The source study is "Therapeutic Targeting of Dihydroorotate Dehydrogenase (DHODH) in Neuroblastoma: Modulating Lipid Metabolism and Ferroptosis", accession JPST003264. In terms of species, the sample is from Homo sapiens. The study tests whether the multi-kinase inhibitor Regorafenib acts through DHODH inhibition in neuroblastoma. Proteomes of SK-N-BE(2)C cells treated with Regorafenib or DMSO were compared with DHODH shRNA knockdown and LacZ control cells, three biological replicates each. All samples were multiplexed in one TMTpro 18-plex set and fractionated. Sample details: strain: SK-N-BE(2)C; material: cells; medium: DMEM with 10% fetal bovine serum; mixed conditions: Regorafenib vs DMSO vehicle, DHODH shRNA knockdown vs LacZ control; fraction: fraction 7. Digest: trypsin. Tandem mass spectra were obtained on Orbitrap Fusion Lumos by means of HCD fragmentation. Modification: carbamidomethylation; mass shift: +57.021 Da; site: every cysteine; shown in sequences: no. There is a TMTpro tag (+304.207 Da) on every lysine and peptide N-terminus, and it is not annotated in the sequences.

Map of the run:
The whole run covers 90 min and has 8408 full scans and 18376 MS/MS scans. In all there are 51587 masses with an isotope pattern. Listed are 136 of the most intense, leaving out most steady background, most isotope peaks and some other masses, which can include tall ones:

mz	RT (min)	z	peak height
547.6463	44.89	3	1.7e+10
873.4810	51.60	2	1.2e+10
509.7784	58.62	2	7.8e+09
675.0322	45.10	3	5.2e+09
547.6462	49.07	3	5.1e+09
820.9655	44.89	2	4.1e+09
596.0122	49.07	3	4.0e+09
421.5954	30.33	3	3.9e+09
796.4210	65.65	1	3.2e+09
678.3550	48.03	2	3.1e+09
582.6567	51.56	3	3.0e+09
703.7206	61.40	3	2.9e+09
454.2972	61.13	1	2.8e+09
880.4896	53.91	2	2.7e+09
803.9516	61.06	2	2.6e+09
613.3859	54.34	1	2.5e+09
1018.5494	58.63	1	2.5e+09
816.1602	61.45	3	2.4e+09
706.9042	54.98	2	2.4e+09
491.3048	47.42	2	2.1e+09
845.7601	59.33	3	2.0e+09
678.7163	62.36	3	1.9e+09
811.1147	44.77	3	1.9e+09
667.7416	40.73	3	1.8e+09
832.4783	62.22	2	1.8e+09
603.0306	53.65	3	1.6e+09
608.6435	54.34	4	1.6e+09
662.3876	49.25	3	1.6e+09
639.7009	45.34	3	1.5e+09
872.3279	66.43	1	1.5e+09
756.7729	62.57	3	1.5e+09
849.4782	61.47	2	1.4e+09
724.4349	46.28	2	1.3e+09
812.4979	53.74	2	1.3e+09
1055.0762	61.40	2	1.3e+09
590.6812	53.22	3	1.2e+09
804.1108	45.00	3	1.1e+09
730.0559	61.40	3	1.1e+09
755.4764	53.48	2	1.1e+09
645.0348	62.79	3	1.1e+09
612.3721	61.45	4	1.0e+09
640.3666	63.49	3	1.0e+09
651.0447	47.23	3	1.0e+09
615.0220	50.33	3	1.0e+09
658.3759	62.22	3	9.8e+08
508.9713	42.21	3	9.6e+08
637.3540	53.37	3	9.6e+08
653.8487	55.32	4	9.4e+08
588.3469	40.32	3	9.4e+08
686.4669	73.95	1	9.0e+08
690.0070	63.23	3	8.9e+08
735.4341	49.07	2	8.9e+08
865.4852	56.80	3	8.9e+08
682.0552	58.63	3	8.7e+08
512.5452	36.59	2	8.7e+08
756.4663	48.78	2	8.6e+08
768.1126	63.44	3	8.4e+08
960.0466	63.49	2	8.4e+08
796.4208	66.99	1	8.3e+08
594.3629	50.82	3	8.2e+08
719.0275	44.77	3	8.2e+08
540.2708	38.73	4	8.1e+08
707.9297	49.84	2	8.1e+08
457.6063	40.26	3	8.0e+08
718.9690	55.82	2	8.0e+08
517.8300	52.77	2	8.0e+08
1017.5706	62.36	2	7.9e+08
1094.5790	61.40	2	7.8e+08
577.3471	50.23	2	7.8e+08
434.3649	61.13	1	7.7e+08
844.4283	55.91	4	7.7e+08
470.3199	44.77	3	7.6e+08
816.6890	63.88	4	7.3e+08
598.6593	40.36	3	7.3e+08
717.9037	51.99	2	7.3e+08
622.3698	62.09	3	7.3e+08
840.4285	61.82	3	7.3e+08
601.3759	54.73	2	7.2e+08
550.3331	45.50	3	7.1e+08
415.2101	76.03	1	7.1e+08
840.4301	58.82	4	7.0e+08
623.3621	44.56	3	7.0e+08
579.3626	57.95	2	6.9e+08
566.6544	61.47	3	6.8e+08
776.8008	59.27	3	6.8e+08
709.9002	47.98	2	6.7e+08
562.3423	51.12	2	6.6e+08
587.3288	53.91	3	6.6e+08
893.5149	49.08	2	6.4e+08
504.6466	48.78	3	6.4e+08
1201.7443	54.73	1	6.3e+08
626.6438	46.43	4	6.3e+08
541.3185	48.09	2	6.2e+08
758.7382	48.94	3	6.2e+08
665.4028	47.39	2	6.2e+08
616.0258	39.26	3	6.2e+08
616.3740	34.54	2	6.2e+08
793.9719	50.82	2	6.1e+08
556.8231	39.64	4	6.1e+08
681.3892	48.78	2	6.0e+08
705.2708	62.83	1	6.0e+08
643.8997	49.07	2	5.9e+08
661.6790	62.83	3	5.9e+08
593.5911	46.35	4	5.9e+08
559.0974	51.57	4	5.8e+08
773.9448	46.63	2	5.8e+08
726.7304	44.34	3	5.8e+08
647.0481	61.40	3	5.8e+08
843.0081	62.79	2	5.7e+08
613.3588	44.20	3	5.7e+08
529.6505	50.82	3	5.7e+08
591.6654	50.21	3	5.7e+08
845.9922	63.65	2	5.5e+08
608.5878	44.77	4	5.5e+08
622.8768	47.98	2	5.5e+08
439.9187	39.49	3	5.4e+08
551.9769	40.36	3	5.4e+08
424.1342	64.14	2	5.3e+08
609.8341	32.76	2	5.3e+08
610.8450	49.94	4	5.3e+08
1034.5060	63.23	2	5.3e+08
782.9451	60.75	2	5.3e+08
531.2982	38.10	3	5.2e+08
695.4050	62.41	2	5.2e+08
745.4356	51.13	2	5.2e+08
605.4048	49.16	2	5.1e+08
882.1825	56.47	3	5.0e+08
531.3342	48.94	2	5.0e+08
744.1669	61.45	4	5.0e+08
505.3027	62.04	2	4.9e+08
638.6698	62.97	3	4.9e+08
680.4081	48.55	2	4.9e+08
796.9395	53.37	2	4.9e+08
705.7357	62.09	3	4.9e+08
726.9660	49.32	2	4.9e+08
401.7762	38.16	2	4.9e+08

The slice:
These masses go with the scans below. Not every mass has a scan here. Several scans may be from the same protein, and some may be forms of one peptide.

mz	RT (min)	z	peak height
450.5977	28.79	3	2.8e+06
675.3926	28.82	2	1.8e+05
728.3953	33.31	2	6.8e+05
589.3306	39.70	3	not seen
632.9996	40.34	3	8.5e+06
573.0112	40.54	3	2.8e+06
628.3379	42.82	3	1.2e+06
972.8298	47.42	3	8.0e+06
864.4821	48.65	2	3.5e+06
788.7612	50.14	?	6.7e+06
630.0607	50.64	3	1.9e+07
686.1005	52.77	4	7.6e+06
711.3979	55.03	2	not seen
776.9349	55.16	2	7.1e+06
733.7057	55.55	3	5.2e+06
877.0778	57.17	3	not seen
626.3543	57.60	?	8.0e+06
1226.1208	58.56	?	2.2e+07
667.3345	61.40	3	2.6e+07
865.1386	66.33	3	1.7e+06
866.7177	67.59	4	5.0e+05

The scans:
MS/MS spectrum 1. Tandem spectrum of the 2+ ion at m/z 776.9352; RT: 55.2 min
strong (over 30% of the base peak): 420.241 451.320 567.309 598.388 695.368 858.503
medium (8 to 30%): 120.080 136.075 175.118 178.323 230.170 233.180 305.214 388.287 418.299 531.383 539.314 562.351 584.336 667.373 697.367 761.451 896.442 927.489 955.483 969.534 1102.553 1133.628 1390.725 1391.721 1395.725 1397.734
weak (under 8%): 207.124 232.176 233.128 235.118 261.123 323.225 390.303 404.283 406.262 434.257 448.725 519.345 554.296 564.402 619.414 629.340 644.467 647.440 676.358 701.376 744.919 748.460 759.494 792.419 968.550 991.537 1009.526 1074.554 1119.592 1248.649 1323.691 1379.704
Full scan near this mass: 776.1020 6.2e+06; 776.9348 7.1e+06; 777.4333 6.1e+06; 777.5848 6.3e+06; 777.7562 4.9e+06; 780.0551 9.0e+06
Peaks accounted for: 451.320 -> y1 +K, 598.388 -> y2 +F, 761.451 -> y3 +Y, 858.503 -> y4 +P, 1133.628 -> y6 +FQ, 420.241 -> b1 +D, 567.309 -> b2 +F, 695.368 -> b3 +Q, 792.419 -> b4 +P, 955.483 -> b5 +Y, 1102.553 -> b6 +F, 969.534 -> y5-NH3, 539.314 -> a2, 667.373 -> a3, 927.489 -> a5, 1074.554 -> a6, 233.128 -> PY-CO internal, 261.123 -> PY internal, 120.080 -> imm F, 136.075 -> imm Y, 305.214 -> tag ion
Putative IDs:
  DFQPYFK (0.99)
Source protein: Peroxiredoxin-like 2A (PRXL2A, Q9BRX8)

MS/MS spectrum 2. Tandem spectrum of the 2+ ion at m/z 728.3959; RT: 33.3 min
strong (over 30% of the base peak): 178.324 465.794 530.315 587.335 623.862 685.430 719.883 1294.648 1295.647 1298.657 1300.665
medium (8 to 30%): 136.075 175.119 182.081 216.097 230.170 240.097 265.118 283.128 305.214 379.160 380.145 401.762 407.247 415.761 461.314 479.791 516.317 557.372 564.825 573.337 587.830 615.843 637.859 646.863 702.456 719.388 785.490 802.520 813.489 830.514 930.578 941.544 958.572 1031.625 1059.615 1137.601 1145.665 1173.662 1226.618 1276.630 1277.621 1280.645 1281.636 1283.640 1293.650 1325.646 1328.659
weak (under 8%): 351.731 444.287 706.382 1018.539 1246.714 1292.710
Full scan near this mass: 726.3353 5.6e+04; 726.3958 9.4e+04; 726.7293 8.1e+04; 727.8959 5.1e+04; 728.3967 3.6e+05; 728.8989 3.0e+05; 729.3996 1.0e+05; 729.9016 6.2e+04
Peaks accounted for: 182.081 -> y1 +Y, 283.128 -> y2 +T, 461.314 -> b1 +R, 702.456 -> b3 +IQ, 830.514 -> b4 +Q, 415.761 -> b4 2+, 958.572 -> b5 +Q, 479.791 -> b5 2+, 1059.615 -> b6 +T, 530.315 -> b6 2+, 1173.662 -> b7 +N, 587.335 -> b7 2+, 637.859 -> b8 2+ +T, 265.118 -> y2-H2O, 379.160 -> y3-H2O, 380.145 -> y3-NH3, 557.372 -> b2-NH3, 685.430 -> b3-NH3, 813.489 -> b4-NH3, 407.247 -> b4-NH3 2+, 941.544 -> b5-NH3, 802.520 -> a4, 930.578 -> a5, 1031.625 -> a6, 1145.665 -> a7, 719.388 -> p-H2O 2+, 719.883 -> p-NH3 2+, 136.075 -> imm Y, 305.214 -> tag ion
Putative IDs:
  RIQQQTNTY (0.99)
Source protein: RNA-binding protein MEX3A (MEX3A, A1L020)

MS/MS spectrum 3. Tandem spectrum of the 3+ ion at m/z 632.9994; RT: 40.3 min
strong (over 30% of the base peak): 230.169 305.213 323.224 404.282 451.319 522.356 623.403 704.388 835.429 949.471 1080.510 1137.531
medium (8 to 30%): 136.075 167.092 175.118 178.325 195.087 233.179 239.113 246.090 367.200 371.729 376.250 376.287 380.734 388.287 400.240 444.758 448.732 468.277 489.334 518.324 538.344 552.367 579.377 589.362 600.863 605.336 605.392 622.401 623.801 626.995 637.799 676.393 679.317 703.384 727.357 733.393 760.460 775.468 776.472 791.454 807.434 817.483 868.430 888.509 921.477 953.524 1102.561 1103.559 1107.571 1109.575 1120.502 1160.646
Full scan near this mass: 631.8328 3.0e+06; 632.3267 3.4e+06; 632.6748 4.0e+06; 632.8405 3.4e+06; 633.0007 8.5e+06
Peaks accounted for: 451.319 -> y1 +K, 522.356 -> y2 +A, 623.403 -> y3 +T, 760.460 -> y4 +H, 380.734 -> y4 2+, 817.483 -> y5 +G, 404.282 -> b1 +V, 518.324 -> b2 +N, 704.388 -> b4 +DA, 835.429 -> b5 +M, 949.471 -> b6 +N, 1080.510 -> b7 +M, 1137.531 -> b8 +G, 637.799 -> b9 2+ +H, 605.392 -> y3-H2O, 371.729 -> y4-H2O 2+, 400.240 -> y5-H2O 2+, 1120.502 -> b8-NH3, 679.317 -> b10-H2O 2+, 376.287 -> a1, 676.393 -> a4, 807.434 -> a5, 921.477 -> a6, 626.995 -> p-H2O 3+, 167.092 -> GH-CO internal, 195.087 -> GH internal, 239.113 -> HT internal, 246.090 -> MN internal, 305.213 -> tag ion
Putative IDs:
  VNDAMNMGHTAK (0.98)
Source protein: Ubiquinone biosynthesis protein COQ9, mitochondrial (COQ9, O75208)

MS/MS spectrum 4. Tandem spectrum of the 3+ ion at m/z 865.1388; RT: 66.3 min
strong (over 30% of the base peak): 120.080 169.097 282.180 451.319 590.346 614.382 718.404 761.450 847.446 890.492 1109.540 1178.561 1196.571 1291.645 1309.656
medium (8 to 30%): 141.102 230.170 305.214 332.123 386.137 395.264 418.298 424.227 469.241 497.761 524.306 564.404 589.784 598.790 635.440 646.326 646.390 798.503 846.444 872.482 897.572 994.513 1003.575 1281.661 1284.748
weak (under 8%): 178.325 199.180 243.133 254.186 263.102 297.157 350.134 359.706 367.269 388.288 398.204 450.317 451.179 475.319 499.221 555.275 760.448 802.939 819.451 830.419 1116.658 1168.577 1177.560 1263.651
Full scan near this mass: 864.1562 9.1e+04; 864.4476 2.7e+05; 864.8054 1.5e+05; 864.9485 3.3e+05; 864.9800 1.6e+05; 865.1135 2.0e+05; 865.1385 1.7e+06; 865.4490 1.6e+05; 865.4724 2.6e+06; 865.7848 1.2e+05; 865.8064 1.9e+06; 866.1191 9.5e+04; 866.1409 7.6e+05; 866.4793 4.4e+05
Peaks accounted for: 451.319 -> y1 +K, 614.382 -> y2 +Y, 761.450 -> y3 +F, 890.492 -> y4 +E, 1003.575 -> y5 +L, 1116.658 -> y6 +L, 1284.748 -> y8 +PA, 418.298 -> b1 +I, 475.319 -> b2 +G, 590.346 -> b3 +D, 718.404 -> b4 +Q, 847.446 -> b5 +E, 994.513 -> b6 +F, 1109.540 -> b7 +D, 1196.571 -> b8 +S, 1309.656 -> b9 +L, 872.482 -> y4-H2O, 830.419 -> b5-NH3, 1178.561 -> b8-H2O, 1291.645 -> b9-H2O, 819.451 -> a5, 1168.577 -> a8, 1281.661 -> a9, 141.102 -> PA-CO internal, 169.097 -> PA internal, 243.133 -> LE internal, 263.102 -> FD internal, 282.180 -> LPA internal, 332.123 -> FDS-H2O internal, 350.134 -> FDS internal, 395.264 -> LPAL internal, 524.306 -> PALLE internal, 120.080 -> imm F, 305.214 -> tag ion
Putative IDs:
  IGDQEFDSLPALLEFYK (0.99)
Source protein: Isoform Crk-I of Adapter molecule crk (CRK, P46108-2) (or a close relative)

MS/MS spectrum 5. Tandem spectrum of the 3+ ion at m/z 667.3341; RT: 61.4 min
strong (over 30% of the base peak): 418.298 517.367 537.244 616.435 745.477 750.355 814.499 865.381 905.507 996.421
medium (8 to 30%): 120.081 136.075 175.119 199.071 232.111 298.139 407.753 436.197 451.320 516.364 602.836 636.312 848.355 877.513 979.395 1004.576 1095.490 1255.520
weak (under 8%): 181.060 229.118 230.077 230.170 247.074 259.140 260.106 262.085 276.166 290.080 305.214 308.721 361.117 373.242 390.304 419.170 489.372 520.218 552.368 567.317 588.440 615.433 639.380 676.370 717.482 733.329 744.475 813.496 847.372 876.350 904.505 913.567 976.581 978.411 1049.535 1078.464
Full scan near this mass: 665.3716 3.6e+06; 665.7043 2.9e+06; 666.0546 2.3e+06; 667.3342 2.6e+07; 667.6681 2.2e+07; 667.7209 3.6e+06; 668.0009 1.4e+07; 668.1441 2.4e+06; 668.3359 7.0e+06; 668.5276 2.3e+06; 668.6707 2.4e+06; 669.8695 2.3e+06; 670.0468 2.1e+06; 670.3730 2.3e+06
Peaks accounted for: no assignments
Putative IDs: none found

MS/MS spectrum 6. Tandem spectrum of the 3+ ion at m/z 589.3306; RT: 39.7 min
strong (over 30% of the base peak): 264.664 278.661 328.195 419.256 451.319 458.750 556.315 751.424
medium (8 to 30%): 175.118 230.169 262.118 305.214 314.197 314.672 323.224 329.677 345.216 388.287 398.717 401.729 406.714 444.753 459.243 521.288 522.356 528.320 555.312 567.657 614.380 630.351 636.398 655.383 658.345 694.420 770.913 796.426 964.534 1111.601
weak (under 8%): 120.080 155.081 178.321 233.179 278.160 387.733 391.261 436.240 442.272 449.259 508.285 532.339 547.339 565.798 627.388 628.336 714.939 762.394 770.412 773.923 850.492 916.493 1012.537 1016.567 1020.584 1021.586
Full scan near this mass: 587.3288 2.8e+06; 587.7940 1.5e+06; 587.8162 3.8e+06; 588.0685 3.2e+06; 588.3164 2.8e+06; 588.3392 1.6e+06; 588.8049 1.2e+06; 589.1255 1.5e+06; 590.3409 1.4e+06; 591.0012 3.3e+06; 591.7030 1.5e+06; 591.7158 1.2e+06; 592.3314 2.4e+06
Peaks accounted for: 451.319 -> y1 +K, 522.356 -> y2 +A, 636.398 -> y3 +N, 751.424 -> y4 +D, 850.492 -> y5 +V, 964.534 -> y6 +N, 1111.601 -> y7 +F, 419.256 -> b1 +N, 556.315 -> b2 +H, 278.661 -> b2 2+, 655.383 -> b3 +V, 328.195 -> b3 2+, 401.729 -> b4 2+ +F, 916.493 -> b5 +N, 458.750 -> b5 2+, 508.285 -> b6 2+ +V, 565.798 -> b7 2+ +D, 391.261 -> a1, 528.320 -> a2, 627.388 -> a3, 262.118 -> FN internal, 120.080 -> imm F, 305.214 -> tag ion
Putative IDs:
  NHVFNVDNAK (0.99)
Source protein: Serine/threonine-protein kinase SMG1 (SMG1, Q96Q15)

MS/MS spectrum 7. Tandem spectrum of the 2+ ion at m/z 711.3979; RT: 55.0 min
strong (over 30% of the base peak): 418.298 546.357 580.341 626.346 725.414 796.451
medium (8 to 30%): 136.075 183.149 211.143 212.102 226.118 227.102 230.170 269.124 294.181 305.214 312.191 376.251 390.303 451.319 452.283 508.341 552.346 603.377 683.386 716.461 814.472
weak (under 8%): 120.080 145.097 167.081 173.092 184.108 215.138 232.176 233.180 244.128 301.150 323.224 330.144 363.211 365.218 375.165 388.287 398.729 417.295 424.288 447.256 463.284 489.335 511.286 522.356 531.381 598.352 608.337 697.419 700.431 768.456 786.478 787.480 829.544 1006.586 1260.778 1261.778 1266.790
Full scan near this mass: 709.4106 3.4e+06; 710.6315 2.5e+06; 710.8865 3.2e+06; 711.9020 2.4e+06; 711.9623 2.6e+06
Peaks accounted for: 244.128 -> y2 +QP, 376.251 -> b1 +A, 463.284 -> b2 +S, 626.346 -> b3 +Y, 725.414 -> b4 +V, 796.451 -> b5 +A, 1006.586 -> b7 +PL, 226.118 -> y2-H2O, 227.102 -> y2-NH3, 511.286 -> y5-H2O, 608.337 -> b3-H2O, 598.352 -> a3, 697.419 -> a4, 768.456 -> a5, 294.181 -> PLT-H2O internal, 301.150 -> TAQ internal, 312.191 -> PLT internal, 136.075 -> imm Y, 305.214 -> tag ion
Putative IDs:
  ASYVAPLTAQP (0.99)
Source protein: RNA-binding protein 14 (RBM14, Q96PK6)

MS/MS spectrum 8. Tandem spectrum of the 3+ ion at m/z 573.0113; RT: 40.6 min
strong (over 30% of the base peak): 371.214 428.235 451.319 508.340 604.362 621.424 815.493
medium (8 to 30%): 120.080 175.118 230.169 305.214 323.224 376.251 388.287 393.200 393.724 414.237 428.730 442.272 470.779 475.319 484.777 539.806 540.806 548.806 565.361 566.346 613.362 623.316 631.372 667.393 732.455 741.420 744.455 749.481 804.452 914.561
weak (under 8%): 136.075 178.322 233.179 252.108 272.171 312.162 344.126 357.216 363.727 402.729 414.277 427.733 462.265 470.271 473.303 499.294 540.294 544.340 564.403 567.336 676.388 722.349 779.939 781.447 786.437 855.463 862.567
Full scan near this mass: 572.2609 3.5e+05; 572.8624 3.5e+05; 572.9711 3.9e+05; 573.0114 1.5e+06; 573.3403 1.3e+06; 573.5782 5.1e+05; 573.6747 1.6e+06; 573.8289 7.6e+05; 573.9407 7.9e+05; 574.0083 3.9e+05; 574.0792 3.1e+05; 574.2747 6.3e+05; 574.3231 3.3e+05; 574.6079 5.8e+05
Peaks accounted for: 451.319 -> y1 +K, 508.340 -> y2 +G, 621.424 -> y3 +I, 749.481 -> y4 +Q, 862.567 -> y5 +I, 376.251 -> b1 +A, 475.319 -> b2 +V, 604.362 -> b3 +E, 741.420 -> b4 +H, 371.214 -> b4 2+, 855.463 -> b5 +N, 428.235 -> b5 2+, 484.777 -> b6 2+ +I, 548.806 -> b7 2+ +Q, 732.455 -> y4-NH3, 539.806 -> b7-H2O 2+, 540.294 -> b7-NH3 2+, 567.336 -> p-NH3 3+, 252.108 -> HN internal, 305.214 -> tag ion
Putative IDs:
  AVEHNIQIGK (0.99)
Source protein: Serine/threonine-protein kinase SMG1 (SMG1, Q96Q15)

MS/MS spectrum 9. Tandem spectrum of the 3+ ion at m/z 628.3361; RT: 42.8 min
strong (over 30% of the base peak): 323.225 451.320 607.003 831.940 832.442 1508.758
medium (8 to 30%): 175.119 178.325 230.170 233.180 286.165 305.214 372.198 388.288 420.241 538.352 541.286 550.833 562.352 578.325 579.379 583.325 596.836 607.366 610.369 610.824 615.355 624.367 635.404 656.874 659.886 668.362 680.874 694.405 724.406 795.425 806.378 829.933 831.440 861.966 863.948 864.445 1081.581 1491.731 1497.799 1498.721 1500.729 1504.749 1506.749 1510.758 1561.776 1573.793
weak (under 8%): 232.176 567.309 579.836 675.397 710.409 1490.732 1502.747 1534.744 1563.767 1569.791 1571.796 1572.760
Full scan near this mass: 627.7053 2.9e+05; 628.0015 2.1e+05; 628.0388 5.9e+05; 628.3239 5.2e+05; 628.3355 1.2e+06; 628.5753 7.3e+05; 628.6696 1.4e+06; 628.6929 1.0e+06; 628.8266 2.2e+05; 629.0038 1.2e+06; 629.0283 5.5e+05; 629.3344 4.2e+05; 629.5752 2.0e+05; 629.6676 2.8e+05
Peaks accounted for: 175.119 -> y1 +R, 550.833 -> b4 2+, 624.367 -> b5 2+ +F, 659.886 -> b6 2+ +A, 724.406 -> b7 2+ +E, 372.198 -> y3-CH4SO, 806.378 -> y7-CH4SO, 607.003 -> p-CH4SO 3+, 305.214 -> tag ion
Putative IDs:
  FKESFAEM(ox)NR (0.90)
Source protein: Cytochrome c oxidase subunit 4 isoform 1, mitochondrial (COX4I1, P13073)

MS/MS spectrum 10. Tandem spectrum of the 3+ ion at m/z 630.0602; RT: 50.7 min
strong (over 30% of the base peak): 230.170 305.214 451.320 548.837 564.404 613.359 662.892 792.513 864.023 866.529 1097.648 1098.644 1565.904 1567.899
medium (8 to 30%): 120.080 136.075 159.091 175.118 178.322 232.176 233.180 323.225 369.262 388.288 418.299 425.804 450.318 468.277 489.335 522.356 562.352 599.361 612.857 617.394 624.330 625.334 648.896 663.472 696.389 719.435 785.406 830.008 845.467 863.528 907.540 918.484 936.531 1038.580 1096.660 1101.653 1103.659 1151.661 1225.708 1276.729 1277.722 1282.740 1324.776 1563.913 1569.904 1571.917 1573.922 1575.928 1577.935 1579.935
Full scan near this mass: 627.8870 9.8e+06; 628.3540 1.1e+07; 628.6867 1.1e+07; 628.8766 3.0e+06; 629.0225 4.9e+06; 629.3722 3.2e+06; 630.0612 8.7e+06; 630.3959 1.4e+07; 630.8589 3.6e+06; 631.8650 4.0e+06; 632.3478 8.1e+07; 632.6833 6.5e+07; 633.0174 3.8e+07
Peaks accounted for: 451.320 -> y1 +K, 564.404 -> y2 +I, 663.472 -> y3 +V, 792.513 -> y4 +E, 907.540 -> y5 +D, 1038.580 -> y6 +M, 1151.661 -> y7 +L, 369.262 -> b1 2+ +K, 425.804 -> b2 2+ +L, 1096.660 -> b4 +MD, 548.837 -> b4 2+, 1225.708 -> b5 +E, 613.359 -> b5 2+, 1324.776 -> b6 +V, 662.892 -> b6 2+, 719.435 -> b7 2+ +I, 305.214 -> tag ion
Putative IDs:
  KLMDEVIK (0.99)
Source protein: Exosome complex component RRP43 (EXOSC8, Q96B26)

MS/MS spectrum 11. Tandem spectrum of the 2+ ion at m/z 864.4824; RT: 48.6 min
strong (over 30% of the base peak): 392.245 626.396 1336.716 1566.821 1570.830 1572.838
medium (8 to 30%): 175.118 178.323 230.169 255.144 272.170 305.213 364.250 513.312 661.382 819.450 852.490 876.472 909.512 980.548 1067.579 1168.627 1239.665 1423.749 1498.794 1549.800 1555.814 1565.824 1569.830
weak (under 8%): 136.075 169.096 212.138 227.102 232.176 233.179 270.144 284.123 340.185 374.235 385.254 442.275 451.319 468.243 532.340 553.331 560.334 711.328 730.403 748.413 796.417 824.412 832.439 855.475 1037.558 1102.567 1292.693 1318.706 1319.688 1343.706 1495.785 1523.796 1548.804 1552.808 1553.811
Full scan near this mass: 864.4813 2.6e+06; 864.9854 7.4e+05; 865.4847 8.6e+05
Peaks accounted for: 175.118 -> y1 +R, 272.170 -> y2 +P, 385.254 -> y3 +L, 442.275 -> y4 +G, 513.312 -> y5 +A, 626.396 -> y6 +L, 852.490 -> y8 +PE, 909.512 -> y9 +G, 980.548 -> y10 +A, 1067.579 -> y11 +S, 1168.627 -> y12 +T, 1239.665 -> y13 +A, 1336.716 -> y14 +P, 392.245 -> b1 +S, 560.334 -> b3 +PA, 661.382 -> b4 +T, 748.413 -> b5 +S, 819.450 -> b6 +A, 876.472 -> b7 +G, 1102.567 -> b9 +PE, 1343.706 -> b12 +LAG, 255.144 -> y2-NH3, 1318.706 -> y14-H2O, 1319.688 -> y14-NH3, 730.403 -> b5-H2O, 364.250 -> a1, 532.340 -> a3, 855.475 -> p-H2O 2+, 169.096 -> PA internal, 227.102 -> PE internal, 270.144 -> PAT internal, 284.123 -> GPE internal, 340.185 -> PEL internal, 468.243 -> PELAG internal, 305.213 -> tag ion
Putative IDs:
  SPATSAGPELAGLPR (0.99)
Source protein: RNA-binding protein MEX3A (MEX3A, A1L020)

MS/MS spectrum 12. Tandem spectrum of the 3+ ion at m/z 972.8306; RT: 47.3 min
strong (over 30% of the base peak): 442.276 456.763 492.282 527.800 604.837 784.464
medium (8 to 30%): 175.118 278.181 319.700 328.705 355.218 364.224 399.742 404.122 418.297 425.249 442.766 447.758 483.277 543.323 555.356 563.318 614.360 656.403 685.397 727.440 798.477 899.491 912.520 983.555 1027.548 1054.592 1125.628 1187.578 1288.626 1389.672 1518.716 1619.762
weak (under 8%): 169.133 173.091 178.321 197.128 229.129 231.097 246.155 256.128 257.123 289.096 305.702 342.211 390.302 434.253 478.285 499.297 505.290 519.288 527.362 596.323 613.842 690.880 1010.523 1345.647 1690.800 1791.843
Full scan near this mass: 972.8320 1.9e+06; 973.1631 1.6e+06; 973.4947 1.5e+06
Peaks accounted for: 175.118 -> y1 +R, 246.155 -> y2 +A, 442.276 -> y4 +PV, 543.323 -> y5 +T, 614.360 -> y6 +A, 685.397 -> y7 +A, 784.464 -> y8 +V, 899.491 -> y9 +D, 1027.548 -> y10 +Q, 1187.578 -> y11 +C, 1288.626 -> y12 +T, 1389.672 -> y13 +T, 1518.716 -> y14 +E, 1619.762 -> y15 +T, 1690.800 -> y16 +A, 1791.843 -> y17 +T, 418.297 -> b1 +L, 555.356 -> b2 +H, 278.181 -> b2 2+, 656.403 -> b3 +T, 328.705 -> b3 2+, 727.440 -> b4 +A, 364.224 -> b4 2+, 798.477 -> b5 +A, 399.742 -> b5 2+, 912.520 -> b6 +N, 456.763 -> b6 2+, 983.555 -> b7 +A, 492.282 -> b7 2+, 1054.592 -> b8 +A, 527.800 -> b8 2+, 1125.628 -> b9 +A, 563.318 -> b9 2+, 613.842 -> b10 2+ +T, 229.129 -> y2-NH3, 425.249 -> y4-NH3, 1010.523 -> y10-NH3, 319.700 -> b3-H2O 2+, 355.218 -> b4-H2O 2+, 447.758 -> b6-H2O 2+, 483.277 -> b7-H2O 2+, 519.288 -> b8-NH3 2+, 604.837 -> b10-H2O 2+, 690.880 -> b12-H2O 2+, 390.302 -> a1, 527.362 -> a2, 169.133 -> PV-CO internal, 173.091 -> TA internal, 197.128 -> PV internal, 231.097 -> TE internal, 257.123 -> AAN internal, 289.096 -> CQ internal, 404.122 -> CQD internal
Putative IDs:
  LHTAANAAATATETTCQDVAATPVAR (0.99)
Source protein: Large ribosomal subunit protein mL65 (MRPS30, Q9NP92)

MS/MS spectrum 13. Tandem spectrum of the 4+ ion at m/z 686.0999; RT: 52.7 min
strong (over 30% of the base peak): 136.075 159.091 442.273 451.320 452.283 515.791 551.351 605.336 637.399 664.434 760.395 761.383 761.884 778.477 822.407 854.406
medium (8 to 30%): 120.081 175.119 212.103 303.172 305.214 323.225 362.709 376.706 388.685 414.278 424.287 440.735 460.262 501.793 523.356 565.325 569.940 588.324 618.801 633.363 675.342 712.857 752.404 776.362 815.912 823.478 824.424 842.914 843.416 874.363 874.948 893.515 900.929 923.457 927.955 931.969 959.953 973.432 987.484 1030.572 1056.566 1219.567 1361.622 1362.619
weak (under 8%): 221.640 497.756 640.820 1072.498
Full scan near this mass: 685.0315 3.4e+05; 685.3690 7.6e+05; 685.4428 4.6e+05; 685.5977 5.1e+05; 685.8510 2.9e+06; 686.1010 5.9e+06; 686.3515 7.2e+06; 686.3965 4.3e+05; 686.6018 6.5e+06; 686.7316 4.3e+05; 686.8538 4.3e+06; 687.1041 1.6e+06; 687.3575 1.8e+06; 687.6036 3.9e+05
Peaks accounted for: 451.320 -> y1 +K, 637.399 -> y2 +W, 823.478 -> y3 +W, 633.363 -> b3 +RGD, 893.515 -> b5 +FI, 1030.572 -> b6 +H, 515.791 -> b6 2+, 565.325 -> b7 2+ +V, 854.406 -> b12 2+, 569.940 -> b12 3+, 959.953 -> b14 2+ +PN, 120.081 -> imm F, 159.091 -> imm W, 305.214 -> tag ion
Putative IDs:
  RGDFIHVM(ox)DNSDPNWWK (0.99)
Source protein: Growth factor receptor-bound protein 2 (GRB2, P62993)

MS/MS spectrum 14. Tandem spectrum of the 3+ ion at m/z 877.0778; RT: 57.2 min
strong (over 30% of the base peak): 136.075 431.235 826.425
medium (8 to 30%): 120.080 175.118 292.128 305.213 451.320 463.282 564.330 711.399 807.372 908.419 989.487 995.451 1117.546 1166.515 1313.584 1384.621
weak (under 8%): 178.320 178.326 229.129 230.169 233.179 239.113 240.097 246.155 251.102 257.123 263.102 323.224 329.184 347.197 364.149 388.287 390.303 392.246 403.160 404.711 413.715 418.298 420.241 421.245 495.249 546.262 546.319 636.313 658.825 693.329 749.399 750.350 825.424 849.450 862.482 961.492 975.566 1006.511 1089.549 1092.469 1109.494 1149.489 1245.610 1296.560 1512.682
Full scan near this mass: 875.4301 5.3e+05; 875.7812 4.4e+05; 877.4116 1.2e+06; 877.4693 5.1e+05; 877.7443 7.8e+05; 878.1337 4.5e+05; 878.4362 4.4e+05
Peaks accounted for: 175.118 -> y1 +R, 246.155 -> y2 +A, 431.235 -> y4 +GQ, 546.262 -> y5 +D, 693.329 -> y6 +F, 750.350 -> y7 +G, 807.372 -> y8 +G, 908.419 -> y9 +T, 995.451 -> y10 +S, 1109.494 -> y11 +N, 1166.515 -> y12 +G, 1313.584 -> y13 +F, 1384.621 -> y14 +A, 1512.682 -> y15 +Q, 392.246 -> b1 +S, 463.282 -> b2 +A, 564.330 -> b3 +T, 711.399 -> b4 +F, 826.425 -> b5 +D, 989.487 -> b6 +Y, 1117.546 -> b7 +Q, 1245.610 -> b8 +Q, 229.129 -> y2-NH3, 1092.469 -> y11-NH3, 1149.489 -> y12-NH3, 1296.560 -> y13-NH3, 546.319 -> b3-H2O, 961.492 -> a6, 1089.549 -> a7, 257.123 -> QQ internal, 263.102 -> FD internal, 292.128 -> YQ internal, 364.149 -> TFD internal, 120.080 -> imm F, 136.075 -> imm Y, 305.213 -> tag ion
Putative IDs:
  SATFDYQQAFGNSTGGFDGQAR (0.99)
Source protein: RNA-binding protein 14 (RBM14, Q96PK6)

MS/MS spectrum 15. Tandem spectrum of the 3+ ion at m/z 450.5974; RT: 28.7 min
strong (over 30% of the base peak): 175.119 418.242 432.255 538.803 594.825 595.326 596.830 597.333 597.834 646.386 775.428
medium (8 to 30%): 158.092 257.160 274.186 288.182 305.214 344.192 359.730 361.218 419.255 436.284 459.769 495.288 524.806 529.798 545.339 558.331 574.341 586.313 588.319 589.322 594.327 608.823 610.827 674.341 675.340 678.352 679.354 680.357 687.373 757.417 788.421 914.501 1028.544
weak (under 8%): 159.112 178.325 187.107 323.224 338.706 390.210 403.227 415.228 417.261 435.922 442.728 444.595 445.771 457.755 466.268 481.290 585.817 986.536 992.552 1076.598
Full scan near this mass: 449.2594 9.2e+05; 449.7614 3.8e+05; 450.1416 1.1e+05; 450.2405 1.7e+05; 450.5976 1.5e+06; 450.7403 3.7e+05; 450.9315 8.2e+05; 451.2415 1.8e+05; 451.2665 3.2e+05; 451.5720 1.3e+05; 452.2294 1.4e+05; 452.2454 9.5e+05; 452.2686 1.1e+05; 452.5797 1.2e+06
Peaks accounted for: 175.119 -> y1 +R, 274.186 -> y2 +V, 361.218 -> y3 +S, 432.255 -> y4 +A, 545.339 -> y5 +I, 646.386 -> y6 +T, 775.428 -> y7 +E, 466.268 -> y8 2+ +R, 419.255 -> b1 +N, 288.182 -> b2 2+ +R, 403.227 -> b4 2+ +ET, 459.769 -> b5 2+ +I, 495.288 -> b6 2+ +A, 1076.598 -> b7 +S, 538.803 -> b7 2+, 158.092 -> y1-NH3, 257.160 -> y2-NH3, 344.192 -> y3-NH3, 415.228 -> y4-NH3, 757.417 -> y7-H2O, 914.501 -> y8-NH3, 457.755 -> y8-NH3 2+, 558.331 -> b2-NH3, 687.373 -> b3-NH3, 788.421 -> b4-NH3, 529.798 -> b7-H2O 2+, 444.595 -> p-H2O 3+, 159.112 -> SV-CO internal, 187.107 -> SV internal, 305.214 -> tag ion
Putative IDs:
  NRETIASVR (0.99)
Source protein: DNA-directed RNA polymerase II subunit RPB4 (POLR2D, O15514)

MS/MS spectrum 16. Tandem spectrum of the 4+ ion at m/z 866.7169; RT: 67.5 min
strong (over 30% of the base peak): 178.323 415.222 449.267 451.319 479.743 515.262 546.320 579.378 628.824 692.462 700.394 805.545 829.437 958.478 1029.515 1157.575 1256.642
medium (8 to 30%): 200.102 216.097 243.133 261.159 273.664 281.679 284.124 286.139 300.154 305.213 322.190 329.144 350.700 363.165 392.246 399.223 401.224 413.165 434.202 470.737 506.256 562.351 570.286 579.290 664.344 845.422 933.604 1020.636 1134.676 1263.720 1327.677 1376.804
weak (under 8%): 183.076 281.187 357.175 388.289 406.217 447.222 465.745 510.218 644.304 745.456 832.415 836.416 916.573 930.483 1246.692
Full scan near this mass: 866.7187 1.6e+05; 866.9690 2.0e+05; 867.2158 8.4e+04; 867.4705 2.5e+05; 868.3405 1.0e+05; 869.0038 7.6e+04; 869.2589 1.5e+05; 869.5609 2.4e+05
Peaks accounted for: 451.319 -> y1 +K, 579.378 -> y2 +Q, 692.462 -> y3 +I, 805.545 -> y4 +I, 933.604 -> y5 +Q, 1020.636 -> y6 +S, 1134.676 -> y7 +N, 1263.720 -> y8 +E, 1376.804 -> y9 +I, 392.246 -> b1 +S, 449.267 -> b2 +G, 546.320 -> b3 +P, 700.394 -> b5 +PG, 829.437 -> b6 +E, 958.478 -> b7 +E, 1029.515 -> b8 +A, 1157.575 -> b9 +Q, 1256.642 -> b10 +V, 1327.677 -> b11 +A, 562.351 -> y2-NH3, 281.679 -> y2-NH3 2+, 916.573 -> y5-NH3, 1246.692 -> y8-NH3, 930.483 -> a7, 200.102 -> AQ internal, 216.097 -> SQ internal, 243.133 -> IE internal, 261.159 -> FI internal, 284.124 -> PGE internal, 286.139 -> ADV internal, 300.154 -> IAD internal, 329.144 -> EAQ internal, 357.175 -> IEN internal, 363.165 -> SQF internal, 399.223 -> IADV internal, 413.165 -> PGEE internal, 434.202 -> ASQF internal, 447.222 -> FIAD internal, 510.218 -> PPGEE internal, 305.213 -> tag ion
Putative IDs:
  SGPPGEEAQVASQFIADVIENSQIIQK (0.99)
Source protein: Exosome complex component RRP43 (EXOSC8, Q96B26)

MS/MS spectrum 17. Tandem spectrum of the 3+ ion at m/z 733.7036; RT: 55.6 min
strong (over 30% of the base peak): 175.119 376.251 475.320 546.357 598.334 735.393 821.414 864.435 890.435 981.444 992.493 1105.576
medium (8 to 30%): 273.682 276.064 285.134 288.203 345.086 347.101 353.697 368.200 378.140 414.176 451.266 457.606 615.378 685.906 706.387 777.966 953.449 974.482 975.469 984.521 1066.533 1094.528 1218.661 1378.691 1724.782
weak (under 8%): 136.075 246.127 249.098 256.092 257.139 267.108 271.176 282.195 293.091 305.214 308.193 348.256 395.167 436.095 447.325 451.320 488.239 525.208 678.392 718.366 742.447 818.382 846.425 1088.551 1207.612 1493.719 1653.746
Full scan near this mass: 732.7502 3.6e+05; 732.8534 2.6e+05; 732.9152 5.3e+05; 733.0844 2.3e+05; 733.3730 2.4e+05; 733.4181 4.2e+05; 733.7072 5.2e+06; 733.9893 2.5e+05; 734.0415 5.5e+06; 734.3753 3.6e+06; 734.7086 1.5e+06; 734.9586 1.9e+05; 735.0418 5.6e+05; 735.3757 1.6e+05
Peaks accounted for: 175.119 -> y1 +R, 288.203 -> y2 +L, 451.266 -> y3 +Y, 598.334 -> y4 +F, 735.393 -> y5 +H, 368.200 -> y5 2+, 864.435 -> y6 +E, 992.493 -> y7 +Q, 1105.576 -> y8 +L, 1218.661 -> y9 +L, 1378.691 -> y10 +C, 1493.719 -> y11 +D, 1653.746 -> y12 +C, 1724.782 -> y13 +A, 376.251 -> b1 +A, 475.320 -> b2 +V, 546.357 -> b3 +A, 706.387 -> b4 +C, 821.414 -> b5 +D, 981.444 -> b6 +C, 1094.528 -> b7 +L, 1207.612 -> b8 +L, 271.176 -> y2-NH3, 718.366 -> y5-NH3, 846.425 -> y6-H2O, 974.482 -> y7-H2O, 975.469 -> y7-NH3, 488.239 -> y7-NH3 2+, 1088.551 -> y8-NH3, 348.256 -> a1, 447.325 -> a2, 678.392 -> a4, 953.449 -> a6, 1066.533 -> a7, 249.098 -> EH-H2O internal, 257.139 -> HF-CO internal, 267.108 -> EH internal, 276.064 -> CD internal, 285.134 -> HF internal, 347.101 -> ACD internal, 395.167 -> QEH internal, 414.176 -> EHF internal, 436.095 -> CDC internal, 136.075 -> imm Y, 305.214 -> tag ion
Putative IDs:
  AVACDCLLQEHFYLR (0.99)
Source protein: Large ribosomal subunit protein mL65 (MRPS30, Q9NP92)

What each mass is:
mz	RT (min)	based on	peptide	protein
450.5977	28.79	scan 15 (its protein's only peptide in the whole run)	NRETIASVR	POLR2D (rests on one peptide)
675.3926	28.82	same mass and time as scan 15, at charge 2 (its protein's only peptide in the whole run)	NRETIASVR	POLR2D (rests on one peptide)
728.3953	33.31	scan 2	RIQQQTNTY	MEX3A
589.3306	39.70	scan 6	NHVFNVDNAK	SMG1
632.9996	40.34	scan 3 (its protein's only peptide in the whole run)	VNDAMNMGHTAK	COQ9 (rests on one peptide)
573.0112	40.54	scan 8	AVEHNIQIGK	SMG1
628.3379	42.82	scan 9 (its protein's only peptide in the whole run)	FKESFAEM(ox)NR	COX4I1 (rests on one peptide)
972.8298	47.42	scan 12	LHTAANAAATATETTCQDVAATPVAR	MRPS30
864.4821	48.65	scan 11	SPATSAGPELAGLPR	MEX3A
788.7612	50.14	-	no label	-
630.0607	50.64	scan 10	KLMDEVIK	EXOSC8
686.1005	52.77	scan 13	RGDFIHVM(ox)DNSDPNWWK	GRB2
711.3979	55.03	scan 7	ASYVAPLTAQP	RBM14
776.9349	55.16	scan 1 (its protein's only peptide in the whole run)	DFQPYFK	PRXL2A (rests on one peptide)
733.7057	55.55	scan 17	AVACDCLLQEHFYLR	MRPS30
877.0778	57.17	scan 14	SATFDYQQAFGNSTGGFDGQAR	RBM14
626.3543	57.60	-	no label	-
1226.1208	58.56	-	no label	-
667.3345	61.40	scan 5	no label	-
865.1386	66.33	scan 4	IGDQEFDSLPALLEFYK	CRK (or a close relative)
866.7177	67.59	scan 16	SGPPGEEAQVASQFIADVIENSQIIQK	EXOSC8

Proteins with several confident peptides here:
- Scans 2 and 11: 2 peptides of RNA-binding protein MEX3A (MEX3A, A1L020). These scans cover residues 248-256 and 428-442 of its 520 residues.
- Scans 6 and 8: 2 peptides of Serine/threonine-protein kinase SMG1 (SMG1, Q96Q15). These scans cover residues 599-608 and 3141-3150 of its 3661 residues.
- Scans 7 and 14: 2 peptides of RNA-binding protein 14 (RBM14, Q96PK6). These scans cover residues 182-203 and 224-234 of its 669 residues.
- Scans 10 and 16: 2 peptides of Exosome complex component RRP43 (EXOSC8, Q96B26). These scans cover residues 95-121 and 264-271 of its 276 residues.
- Scans 12 and 17: 2 peptides of Large ribosomal subunit protein mL65 (MRPS30, Q9NP92). These scans cover residues 18-43 and 144-158 of its 439 residues.